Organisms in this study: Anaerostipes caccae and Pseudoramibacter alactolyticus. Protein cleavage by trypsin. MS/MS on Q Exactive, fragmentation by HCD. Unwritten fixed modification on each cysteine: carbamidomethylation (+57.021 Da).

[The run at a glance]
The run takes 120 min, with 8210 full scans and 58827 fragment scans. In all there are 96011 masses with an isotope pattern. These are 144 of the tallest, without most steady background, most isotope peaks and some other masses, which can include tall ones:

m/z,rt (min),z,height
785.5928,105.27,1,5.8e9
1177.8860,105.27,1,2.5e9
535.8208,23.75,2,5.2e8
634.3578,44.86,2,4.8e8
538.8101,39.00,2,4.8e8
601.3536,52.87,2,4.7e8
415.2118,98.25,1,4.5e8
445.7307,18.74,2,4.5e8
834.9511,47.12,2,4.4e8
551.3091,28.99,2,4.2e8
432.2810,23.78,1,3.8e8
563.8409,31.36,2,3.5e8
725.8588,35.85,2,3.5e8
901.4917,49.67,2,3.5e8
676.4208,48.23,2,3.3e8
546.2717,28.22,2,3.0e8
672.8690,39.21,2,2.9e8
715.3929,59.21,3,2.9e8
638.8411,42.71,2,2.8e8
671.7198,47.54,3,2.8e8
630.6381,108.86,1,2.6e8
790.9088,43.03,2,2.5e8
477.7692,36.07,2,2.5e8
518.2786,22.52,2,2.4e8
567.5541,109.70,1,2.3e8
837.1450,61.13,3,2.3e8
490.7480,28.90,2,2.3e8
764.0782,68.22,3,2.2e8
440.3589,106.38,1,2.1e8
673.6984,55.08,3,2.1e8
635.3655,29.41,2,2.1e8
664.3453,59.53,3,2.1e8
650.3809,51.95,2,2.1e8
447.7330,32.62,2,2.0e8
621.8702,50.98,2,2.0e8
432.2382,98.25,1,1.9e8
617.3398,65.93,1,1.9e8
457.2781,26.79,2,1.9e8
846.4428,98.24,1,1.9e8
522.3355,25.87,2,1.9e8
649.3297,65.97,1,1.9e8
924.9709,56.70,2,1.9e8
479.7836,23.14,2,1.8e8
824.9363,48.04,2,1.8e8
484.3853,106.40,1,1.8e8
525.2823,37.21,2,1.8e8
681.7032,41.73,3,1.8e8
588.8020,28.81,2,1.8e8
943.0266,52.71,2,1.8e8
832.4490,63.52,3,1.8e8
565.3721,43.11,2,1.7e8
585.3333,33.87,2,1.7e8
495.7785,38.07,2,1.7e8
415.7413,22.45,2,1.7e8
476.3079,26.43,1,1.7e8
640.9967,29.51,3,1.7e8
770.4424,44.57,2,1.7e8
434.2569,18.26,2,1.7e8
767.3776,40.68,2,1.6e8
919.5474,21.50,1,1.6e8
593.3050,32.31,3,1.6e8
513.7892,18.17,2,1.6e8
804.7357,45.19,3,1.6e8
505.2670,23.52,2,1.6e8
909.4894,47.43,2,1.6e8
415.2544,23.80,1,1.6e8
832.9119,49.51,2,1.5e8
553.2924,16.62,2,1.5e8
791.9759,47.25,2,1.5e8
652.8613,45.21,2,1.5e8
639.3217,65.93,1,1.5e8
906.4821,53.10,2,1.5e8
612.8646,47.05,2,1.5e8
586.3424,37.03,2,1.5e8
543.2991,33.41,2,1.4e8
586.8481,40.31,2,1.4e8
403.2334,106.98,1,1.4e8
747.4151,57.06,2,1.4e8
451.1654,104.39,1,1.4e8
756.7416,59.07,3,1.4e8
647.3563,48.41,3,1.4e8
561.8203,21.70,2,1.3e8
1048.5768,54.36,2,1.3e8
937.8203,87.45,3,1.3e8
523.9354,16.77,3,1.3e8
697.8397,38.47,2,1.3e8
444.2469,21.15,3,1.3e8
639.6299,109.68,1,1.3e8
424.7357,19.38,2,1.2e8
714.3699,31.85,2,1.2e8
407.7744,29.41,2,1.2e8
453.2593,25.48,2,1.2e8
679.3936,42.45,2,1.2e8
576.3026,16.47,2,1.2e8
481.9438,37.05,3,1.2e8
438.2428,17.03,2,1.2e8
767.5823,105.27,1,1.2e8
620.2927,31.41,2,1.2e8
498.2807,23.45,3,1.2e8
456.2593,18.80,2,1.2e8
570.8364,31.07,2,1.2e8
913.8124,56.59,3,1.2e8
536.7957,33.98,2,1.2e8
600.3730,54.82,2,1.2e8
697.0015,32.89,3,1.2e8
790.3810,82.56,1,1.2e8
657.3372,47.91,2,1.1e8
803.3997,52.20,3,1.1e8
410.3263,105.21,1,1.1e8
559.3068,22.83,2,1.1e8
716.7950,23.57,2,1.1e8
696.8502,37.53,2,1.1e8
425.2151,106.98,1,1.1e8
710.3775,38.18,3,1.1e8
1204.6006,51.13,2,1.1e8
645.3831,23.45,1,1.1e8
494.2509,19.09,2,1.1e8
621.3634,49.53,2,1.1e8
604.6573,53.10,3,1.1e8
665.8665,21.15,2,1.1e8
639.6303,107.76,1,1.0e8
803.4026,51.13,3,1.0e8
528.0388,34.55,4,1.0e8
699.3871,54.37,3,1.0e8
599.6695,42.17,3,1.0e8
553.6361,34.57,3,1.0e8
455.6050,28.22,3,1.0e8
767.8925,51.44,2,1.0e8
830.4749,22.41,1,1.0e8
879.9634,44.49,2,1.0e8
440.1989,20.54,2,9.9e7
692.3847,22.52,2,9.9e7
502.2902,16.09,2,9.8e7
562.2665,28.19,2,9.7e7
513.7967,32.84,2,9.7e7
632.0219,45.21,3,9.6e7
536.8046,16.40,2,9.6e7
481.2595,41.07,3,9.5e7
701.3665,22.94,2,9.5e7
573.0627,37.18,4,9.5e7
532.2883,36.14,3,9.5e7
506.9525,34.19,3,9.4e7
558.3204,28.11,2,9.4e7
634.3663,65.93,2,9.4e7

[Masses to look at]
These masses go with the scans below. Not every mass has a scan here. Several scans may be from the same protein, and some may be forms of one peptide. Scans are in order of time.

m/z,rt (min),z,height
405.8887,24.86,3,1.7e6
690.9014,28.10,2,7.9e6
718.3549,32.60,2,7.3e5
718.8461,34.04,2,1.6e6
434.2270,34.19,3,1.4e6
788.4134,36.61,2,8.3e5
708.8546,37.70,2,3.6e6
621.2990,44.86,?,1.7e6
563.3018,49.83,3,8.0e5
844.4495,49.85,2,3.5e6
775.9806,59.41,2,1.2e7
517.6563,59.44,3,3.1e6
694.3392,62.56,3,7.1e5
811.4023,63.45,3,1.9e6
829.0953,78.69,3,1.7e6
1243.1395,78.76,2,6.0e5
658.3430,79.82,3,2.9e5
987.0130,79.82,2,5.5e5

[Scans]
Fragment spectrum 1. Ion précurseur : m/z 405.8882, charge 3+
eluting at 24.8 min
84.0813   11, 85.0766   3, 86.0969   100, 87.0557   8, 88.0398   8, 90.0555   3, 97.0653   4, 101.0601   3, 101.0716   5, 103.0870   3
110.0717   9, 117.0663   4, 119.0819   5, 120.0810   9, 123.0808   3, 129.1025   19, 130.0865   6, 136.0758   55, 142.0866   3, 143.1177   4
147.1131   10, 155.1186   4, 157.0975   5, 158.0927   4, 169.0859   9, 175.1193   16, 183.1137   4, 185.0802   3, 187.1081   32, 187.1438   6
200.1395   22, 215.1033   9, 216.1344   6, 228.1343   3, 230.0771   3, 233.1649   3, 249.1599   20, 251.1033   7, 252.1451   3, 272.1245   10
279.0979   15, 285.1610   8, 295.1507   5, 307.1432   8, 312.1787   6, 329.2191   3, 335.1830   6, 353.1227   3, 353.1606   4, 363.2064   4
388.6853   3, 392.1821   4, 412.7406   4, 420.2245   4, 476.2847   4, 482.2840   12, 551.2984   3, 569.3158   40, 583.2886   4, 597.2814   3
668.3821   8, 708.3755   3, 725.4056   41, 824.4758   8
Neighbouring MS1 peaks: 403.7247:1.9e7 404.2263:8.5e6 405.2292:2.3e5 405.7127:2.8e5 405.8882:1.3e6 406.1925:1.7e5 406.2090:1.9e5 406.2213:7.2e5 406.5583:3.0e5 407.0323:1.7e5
Interpretation: IYDVGVSGLHR, probability 99%
Ions assigned:
ion	m/z
imm(L/I)	86.0969
imm(D)	88.0398
imm(H)	110.0717
VG-28 internal	129.1025
imm(Y)	136.0758
VG internal	157.0975
y_1-17	158.0927
y_1	175.1193
VS internal	187.1081
DV internal	215.1033
a_2	249.1599
YD-28 internal	251.1033
DVG internal	272.1245
YD internal	279.0979
y_5^2	285.1610
y_2-17	295.1507
y_2	312.1787
y_7^2	363.2064
b_3	392.1821
y_8^2	412.7406
y_4	482.2840
y_5	569.3158
y_6	668.3821
y_7-17	708.3755
y_7	725.4056
y_8	824.4758

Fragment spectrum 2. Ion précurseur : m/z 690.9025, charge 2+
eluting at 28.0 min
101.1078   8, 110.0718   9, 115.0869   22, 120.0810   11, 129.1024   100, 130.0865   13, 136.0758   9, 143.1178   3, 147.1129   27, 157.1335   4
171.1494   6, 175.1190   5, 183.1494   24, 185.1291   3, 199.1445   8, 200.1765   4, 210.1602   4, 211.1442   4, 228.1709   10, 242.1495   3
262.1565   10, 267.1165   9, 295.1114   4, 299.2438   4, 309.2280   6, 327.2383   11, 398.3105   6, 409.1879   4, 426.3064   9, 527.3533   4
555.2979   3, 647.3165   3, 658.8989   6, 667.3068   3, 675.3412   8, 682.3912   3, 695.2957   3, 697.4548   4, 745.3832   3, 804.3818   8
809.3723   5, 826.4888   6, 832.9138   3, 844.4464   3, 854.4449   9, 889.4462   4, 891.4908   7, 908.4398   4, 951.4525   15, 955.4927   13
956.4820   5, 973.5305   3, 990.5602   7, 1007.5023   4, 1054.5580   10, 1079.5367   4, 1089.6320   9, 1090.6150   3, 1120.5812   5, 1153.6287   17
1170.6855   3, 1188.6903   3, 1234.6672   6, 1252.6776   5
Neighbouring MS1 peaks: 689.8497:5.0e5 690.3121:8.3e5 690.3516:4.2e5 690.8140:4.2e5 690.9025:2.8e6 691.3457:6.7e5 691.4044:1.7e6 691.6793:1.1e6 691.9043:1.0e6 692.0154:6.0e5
Interpretation: none found

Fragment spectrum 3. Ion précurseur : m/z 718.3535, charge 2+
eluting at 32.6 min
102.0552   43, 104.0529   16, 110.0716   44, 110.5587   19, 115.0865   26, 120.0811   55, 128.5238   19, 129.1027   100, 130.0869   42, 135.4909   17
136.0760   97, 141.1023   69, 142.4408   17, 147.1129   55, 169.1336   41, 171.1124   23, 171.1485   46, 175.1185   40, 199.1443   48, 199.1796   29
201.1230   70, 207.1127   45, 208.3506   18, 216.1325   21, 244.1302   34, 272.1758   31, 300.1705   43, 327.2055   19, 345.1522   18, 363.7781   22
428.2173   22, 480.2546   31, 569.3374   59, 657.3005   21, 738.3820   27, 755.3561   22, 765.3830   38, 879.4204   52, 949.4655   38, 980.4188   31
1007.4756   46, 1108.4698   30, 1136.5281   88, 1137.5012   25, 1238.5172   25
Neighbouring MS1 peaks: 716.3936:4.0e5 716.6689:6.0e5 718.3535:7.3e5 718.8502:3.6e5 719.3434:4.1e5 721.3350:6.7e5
Interpretation: LWEQNGEVFGTR, probability 99%
Ions assigned:
ion	m/z
imm(E)	102.0552
imm(F)	120.0811
y_1	175.1185
a_2	272.1758
b_2	300.1705
y_4	480.2546
y_7	765.3830
y_8	879.4204
y_9	1007.4756
y_10	1136.5281

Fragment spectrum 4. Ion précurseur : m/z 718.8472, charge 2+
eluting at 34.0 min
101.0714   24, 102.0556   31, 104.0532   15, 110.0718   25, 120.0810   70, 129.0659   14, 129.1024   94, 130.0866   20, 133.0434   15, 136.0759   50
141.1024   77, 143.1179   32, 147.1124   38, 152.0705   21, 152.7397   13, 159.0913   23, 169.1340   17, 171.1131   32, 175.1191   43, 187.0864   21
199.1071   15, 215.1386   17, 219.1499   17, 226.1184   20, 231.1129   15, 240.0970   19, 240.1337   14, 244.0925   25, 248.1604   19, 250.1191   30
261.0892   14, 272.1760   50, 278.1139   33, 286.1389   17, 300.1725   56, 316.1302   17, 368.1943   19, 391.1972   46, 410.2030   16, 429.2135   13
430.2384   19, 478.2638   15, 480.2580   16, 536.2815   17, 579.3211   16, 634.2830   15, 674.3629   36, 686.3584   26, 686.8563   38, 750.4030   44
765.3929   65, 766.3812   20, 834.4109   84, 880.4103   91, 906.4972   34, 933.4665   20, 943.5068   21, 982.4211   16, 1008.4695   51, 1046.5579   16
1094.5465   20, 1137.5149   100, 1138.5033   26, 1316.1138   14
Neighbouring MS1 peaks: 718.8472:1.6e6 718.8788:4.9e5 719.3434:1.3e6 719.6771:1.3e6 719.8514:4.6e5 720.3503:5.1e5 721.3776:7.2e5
Compared with scan 3, the neutral mass is about 0.99 Da heavier. The peaks in common include scan 3's b_2, y_1, y_4 and y_7. Moved by the same mass: scan 3's y_8 to 880.4103, y_9 to 1008.4695, y_10 to 1137.5149.
Interpretation: LWEQN[+0.9840]GEVFGTR, probability 98%
Ions assigned:
ion	m/z
imm(Q)	101.0714
imm(E)	102.0556
imm(F)	120.0810
imm(W)	159.0913
y_1	175.1191
a_2	272.1760
GEV internal	286.1389
b_2	300.1725
b_3	429.2135
y_4	480.2580
y_5	579.3211
y_7	765.3929
y_8	880.4103
y_9	1008.4695
y_10	1137.5149

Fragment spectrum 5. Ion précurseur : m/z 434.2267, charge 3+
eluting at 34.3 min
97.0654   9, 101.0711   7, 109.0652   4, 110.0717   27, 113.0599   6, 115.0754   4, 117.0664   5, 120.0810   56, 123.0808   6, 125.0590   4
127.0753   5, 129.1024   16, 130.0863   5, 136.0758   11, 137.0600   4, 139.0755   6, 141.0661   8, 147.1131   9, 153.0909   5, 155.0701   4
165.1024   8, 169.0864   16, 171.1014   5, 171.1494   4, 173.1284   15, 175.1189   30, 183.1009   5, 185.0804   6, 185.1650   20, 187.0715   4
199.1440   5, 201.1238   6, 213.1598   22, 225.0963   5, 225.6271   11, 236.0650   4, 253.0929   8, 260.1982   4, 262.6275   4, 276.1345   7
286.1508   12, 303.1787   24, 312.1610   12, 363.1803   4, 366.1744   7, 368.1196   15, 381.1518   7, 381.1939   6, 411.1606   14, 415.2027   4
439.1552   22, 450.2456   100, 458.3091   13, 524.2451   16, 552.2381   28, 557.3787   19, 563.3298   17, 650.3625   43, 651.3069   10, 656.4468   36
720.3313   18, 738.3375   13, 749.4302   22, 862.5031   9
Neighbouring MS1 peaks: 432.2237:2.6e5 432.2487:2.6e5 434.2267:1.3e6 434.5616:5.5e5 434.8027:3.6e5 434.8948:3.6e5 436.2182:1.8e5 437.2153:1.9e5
Interpretation: ADDHLVSIFQR, probability 99%
Ions assigned:
ion	m/z
imm(Q)	101.0711
imm(H)	110.0717
imm(F)	120.0810
SI-28 internal	173.1284
y_1	175.1189
LV-28 internal	185.1650
b_2	187.0715
SI internal	201.1238
LV internal	213.1598
DH-28 internal	225.0963
y_3^2	225.6271
DH internal	253.0929
FQ internal	276.1345
y_2-17	286.1508
y_2	303.1787
DHL internal	366.1744
DDH internal	368.1196
a_4	411.1606
b_4	439.1552
y_3	450.2456
a_5	524.2451
b_5	552.2381
y_4	563.3298
y_5	650.3625
b_6	651.3069
b_7-18	720.3313
b_7	738.3375
y_6	749.4302
y_7	862.5031

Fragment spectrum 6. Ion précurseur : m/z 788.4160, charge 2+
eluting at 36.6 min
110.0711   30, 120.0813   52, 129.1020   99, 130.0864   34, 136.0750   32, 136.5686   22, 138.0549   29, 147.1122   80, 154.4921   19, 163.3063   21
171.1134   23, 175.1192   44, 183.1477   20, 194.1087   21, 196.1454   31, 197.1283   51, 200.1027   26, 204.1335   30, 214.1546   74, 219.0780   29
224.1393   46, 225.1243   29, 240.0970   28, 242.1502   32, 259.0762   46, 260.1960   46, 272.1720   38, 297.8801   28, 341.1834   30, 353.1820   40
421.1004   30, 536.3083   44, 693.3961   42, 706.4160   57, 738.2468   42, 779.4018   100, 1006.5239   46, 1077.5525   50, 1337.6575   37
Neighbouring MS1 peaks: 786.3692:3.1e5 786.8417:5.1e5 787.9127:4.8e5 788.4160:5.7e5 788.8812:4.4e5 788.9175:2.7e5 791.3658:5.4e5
Interpretation: QIQQANADGIEFLK via the M+1 peak, probability 99%
Ions assigned:
ion	m/z
imm(F)	120.0813
y_1-18	129.1020
y_1-17	130.0864
y_1	147.1122
GI internal	171.1134
QA internal	200.1027
a_2	214.1546
b_2-18	224.1393
b_2-17	225.1243
b_2	242.1502
y_2	260.1960
b_3-17	353.1820
y_4	536.3083
y_6	706.4160
precursor-17^2	779.4018
y_9	1006.5239
y_10	1077.5525

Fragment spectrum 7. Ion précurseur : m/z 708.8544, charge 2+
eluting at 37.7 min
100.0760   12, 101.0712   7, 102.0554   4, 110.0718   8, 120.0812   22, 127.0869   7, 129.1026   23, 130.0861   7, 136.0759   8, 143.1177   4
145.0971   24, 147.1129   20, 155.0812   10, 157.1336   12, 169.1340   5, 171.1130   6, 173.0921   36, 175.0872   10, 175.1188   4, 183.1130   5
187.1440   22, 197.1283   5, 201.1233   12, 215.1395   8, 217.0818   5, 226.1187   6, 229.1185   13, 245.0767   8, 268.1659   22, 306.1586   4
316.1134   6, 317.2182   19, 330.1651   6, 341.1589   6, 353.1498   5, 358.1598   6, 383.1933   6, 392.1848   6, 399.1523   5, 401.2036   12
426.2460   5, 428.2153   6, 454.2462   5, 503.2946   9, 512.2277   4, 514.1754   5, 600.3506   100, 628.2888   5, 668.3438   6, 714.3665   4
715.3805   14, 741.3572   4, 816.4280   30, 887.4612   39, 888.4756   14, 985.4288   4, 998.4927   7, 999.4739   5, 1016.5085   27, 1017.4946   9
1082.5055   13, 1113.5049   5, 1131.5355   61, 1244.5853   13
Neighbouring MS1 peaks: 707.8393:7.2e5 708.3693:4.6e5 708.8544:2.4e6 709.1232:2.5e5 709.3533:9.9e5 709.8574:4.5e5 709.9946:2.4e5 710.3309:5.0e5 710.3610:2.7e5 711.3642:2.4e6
Interpretation: ATLDEATDPWGIK, probability 99%
Ions assigned:
ion	m/z
imm(E)	102.0554
y_1-18	129.1026
y_1-17	130.0861
GI-28 internal	143.1177
a_2	145.0971
y_1	147.1129
b_2-18	155.0812
GI internal	171.1130
b_2	173.0921
TL-28 internal	187.1440
TL-18 internal	197.1283
LD-28 internal	201.1233
TL internal	215.1395
TD internal	217.0818
LD internal	229.1185
DE internal	245.0767
b_3-18	268.1659
DEA internal	316.1134
y_3	317.2182
TLD internal	330.1651
PWG internal	341.1589
LDE internal	358.1598
b_4-18	383.1933
b_4	401.2036
PWGI internal	454.2462
y_4	503.2946
y_5	600.3506
y_6	715.3805
y_7	816.4280
y_8	887.4612
y_9-18	998.4927
y_9-17	999.4739
y_9	1016.5085
y_10	1131.5355

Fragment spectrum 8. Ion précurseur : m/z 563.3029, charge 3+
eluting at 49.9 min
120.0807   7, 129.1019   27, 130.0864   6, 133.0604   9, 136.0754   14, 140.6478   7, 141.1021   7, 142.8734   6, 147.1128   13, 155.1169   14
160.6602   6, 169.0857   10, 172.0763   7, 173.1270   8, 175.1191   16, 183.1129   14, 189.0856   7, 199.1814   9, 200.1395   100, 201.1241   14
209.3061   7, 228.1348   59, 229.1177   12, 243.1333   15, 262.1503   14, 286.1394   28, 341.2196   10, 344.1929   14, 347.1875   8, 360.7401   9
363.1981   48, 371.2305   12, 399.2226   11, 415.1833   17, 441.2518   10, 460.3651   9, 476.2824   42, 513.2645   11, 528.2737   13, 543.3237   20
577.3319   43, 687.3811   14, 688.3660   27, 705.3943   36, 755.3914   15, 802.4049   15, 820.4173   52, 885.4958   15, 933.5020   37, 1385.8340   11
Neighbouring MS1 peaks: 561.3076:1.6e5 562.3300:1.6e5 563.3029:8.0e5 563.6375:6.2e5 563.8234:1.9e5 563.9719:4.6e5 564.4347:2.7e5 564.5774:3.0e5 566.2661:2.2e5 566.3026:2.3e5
Interpretation: NIIGDLELDQTLTSR, probability 99%
Ions assigned:
ion	m/z
y_1	175.1191
TS internal	189.0856
a_2	200.1395
DL-28 internal	201.1241
b_2	228.1348
DL internal	229.1177
LE internal	243.1333
y_2	262.1503
IGD internal	286.1394
b_3	341.2196
y_6-18^2	344.1929
y_3	363.1981
IIGD internal	399.2226
GDLE internal	415.1833
y_4	476.2824
b_5	513.2645
y_5	577.3319
y_6-18	687.3811
y_6-17	688.3660
y_6	705.3943
b_7	755.3914
y_7-18	802.4049
y_7	820.4173
y_8	933.5020

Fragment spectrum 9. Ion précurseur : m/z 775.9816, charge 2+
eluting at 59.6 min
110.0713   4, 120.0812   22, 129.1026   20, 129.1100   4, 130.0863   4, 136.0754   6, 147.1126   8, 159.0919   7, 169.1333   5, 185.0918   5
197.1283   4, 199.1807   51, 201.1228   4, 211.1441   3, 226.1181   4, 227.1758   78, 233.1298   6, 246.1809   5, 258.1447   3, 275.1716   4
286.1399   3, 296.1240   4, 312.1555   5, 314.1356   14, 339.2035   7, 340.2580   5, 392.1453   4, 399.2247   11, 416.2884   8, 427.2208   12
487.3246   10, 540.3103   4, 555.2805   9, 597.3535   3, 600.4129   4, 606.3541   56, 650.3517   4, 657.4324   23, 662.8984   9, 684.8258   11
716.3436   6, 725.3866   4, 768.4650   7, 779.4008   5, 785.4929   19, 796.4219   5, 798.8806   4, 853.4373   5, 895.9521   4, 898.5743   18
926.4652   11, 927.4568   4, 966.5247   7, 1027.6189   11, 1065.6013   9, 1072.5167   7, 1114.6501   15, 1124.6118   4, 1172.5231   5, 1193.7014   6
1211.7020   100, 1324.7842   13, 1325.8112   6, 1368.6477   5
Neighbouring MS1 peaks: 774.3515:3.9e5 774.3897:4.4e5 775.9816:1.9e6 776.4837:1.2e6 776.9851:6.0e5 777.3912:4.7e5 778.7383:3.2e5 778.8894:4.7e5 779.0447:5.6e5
Interpretation: IIIPSEIQGIAGLVK, probability 99%
Ions assigned:
ion	m/z
y_1-18	129.1026
y_1-17	130.0863
y_1	147.1126
PS internal	185.0918
a_2	199.1807
IP internal	211.1441
b_2	227.1758
y_2	246.1809
PSE-18 internal	296.1240
PSE internal	314.1356
b_3	340.2580
y_4	416.2884
IPSE internal	427.2208
y_5	487.3246
PSEIQ internal	555.2805
y_12-18^2	597.3535
y_6	600.4129
y_12^2	606.3541
y_7	657.4324
y_13^2	662.8984
y_8-17	768.4650
y_8	785.4929
y_9	898.5743
y_10	1027.6189
y_11	1114.6501
y_12-18	1193.7014
y_12	1211.7020
y_13	1324.7842

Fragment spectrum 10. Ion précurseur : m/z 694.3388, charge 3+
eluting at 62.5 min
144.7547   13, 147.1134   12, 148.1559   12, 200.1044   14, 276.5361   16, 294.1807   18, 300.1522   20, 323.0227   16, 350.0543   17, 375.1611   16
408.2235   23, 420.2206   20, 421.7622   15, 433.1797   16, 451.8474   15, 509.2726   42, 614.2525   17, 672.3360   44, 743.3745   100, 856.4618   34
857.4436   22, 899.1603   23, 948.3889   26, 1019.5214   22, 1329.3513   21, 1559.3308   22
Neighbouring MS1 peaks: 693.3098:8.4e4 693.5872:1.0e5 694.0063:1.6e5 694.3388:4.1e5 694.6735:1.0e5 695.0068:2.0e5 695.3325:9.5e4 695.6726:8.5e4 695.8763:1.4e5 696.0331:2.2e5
Interpretation: AFEDGEIGEIYLAYTNFK via the M+1 peak, probability 99%
Ions assigned:
ion	m/z
y_1	147.1134
y_2	294.1807
y_3	408.2235
y_7-17^2	420.2206
y_4	509.2726
y_5	672.3360
y_6	743.3745
y_7	856.4618
b_9	948.3889
y_8	1019.5214

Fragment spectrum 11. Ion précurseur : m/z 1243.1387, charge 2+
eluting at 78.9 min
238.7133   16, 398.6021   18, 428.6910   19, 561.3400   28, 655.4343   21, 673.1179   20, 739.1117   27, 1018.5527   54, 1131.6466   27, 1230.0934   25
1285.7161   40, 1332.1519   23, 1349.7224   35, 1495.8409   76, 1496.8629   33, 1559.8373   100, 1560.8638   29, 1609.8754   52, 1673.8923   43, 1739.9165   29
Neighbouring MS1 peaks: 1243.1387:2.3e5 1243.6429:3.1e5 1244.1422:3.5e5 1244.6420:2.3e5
Interpretation: LYSYGVENPIM[+15.9949]AIENLTATTLR, probability 90%
Ions assigned:
ion	m/z
y_5	561.3400
y_9	1018.5527
y_10	1131.6466
y_12-64	1285.7161
y_12	1349.7224
y_14	1559.8373
y_15	1673.8923

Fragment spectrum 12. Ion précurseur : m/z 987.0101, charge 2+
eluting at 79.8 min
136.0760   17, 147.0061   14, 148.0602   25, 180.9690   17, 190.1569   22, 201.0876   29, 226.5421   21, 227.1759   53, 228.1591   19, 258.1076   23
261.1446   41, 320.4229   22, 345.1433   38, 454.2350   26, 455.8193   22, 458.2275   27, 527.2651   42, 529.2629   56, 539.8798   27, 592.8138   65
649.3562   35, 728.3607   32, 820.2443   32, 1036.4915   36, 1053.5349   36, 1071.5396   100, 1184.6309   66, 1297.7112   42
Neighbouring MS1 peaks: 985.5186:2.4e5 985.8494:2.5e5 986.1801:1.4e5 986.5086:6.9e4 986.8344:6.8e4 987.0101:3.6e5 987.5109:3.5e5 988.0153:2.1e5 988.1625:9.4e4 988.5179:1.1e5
Interpretation: QGAITQELTEIISGAEALE, probability 90%
Ions assigned:
ion	m/z
y_1	148.0602
GAE internal	258.1076
y_2	261.1446
SGAE internal	345.1433
b_5-17	454.2350
b_7	728.3607
b_10-18	1053.5349
b_10	1071.5396
b_11	1184.6309
b_12	1297.7112

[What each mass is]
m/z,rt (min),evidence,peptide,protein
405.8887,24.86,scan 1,IYDVGVSGLHR,PurE domain-containing protein (B0MEE7)
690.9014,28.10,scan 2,no label,-
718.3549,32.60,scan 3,LWEQNGEVFGTR,PurE domain-containing protein (B0MEE7)
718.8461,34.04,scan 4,LWEQN[+0.9840]GEVFGTR,PurE domain-containing protein (B0MEE7)
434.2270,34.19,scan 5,ADDHLVSIFQR,PurE domain-containing protein (B0MEE7)
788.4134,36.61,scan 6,QIQQANADGIEFLK via the M+1 peak,SPFH/Band 7/PHB domain protein (B0M9L6)
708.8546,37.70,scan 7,ATLDEATDPWGIK,SPFH/Band 7/PHB domain protein (B0M9L6)
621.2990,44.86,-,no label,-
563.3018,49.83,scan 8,NIIGDLELDQTLTSR,SPFH/Band 7/PHB domain protein (B0M9L6)
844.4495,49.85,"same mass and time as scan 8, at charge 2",NIIGDLELDQTLTSR,SPFH/Band 7/PHB domain protein (B0M9L6)
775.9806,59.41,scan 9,IIIPSEIQGIAGLVK,SPFH/Band 7/PHB domain protein (B0M9L6)
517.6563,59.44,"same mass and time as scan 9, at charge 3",IIIPSEIQGIAGLVK,SPFH/Band 7/PHB domain protein (B0M9L6)
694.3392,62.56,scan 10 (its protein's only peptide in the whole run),AFEDGEIGEIYLAYTNFK via the M+1 peak,atpG (rests on one peptide)
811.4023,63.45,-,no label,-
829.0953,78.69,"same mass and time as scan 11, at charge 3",LYSYGVENPIM[+15.9949]AIENLTATTLR,SPFH/Band 7/PHB domain protein (B0M9L6)
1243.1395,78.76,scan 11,LYSYGVENPIM[+15.9949]AIENLTATTLR,SPFH/Band 7/PHB domain protein (B0M9L6)
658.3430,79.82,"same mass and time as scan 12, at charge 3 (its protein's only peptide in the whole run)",QGAITQELTEIISGAEALE,atpG (rests on one peptide)
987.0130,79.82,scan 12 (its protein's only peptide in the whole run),QGAITQELTEIISGAEALE,atpG (rests on one peptide)

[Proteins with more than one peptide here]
- Scans 1, 3, 4 and 5: 3 peptides of PurE domain-containing protein (ANACAC_01942, B0MEE7, Anaerostipes caccae). These scans cover residues 57-79 and 147-157 of its 248 residues.
- Scans 6, 7, 8, 9 and 11: 5 peptides of SPFH/Band 7/PHB domain protein (ANACAC_00235, B0M9L6, Anaerostipes caccae). These scans cover residues 83-119, 128-140, 229-242 and 270-284 of its 310 residues.
- Scans 10 and 12: 2 peptides of ATP synthase gamma chain (atpG, B0MFM6, Anaerostipes caccae). These scans cover residues 155-172 and 267-285 of its 285 residues.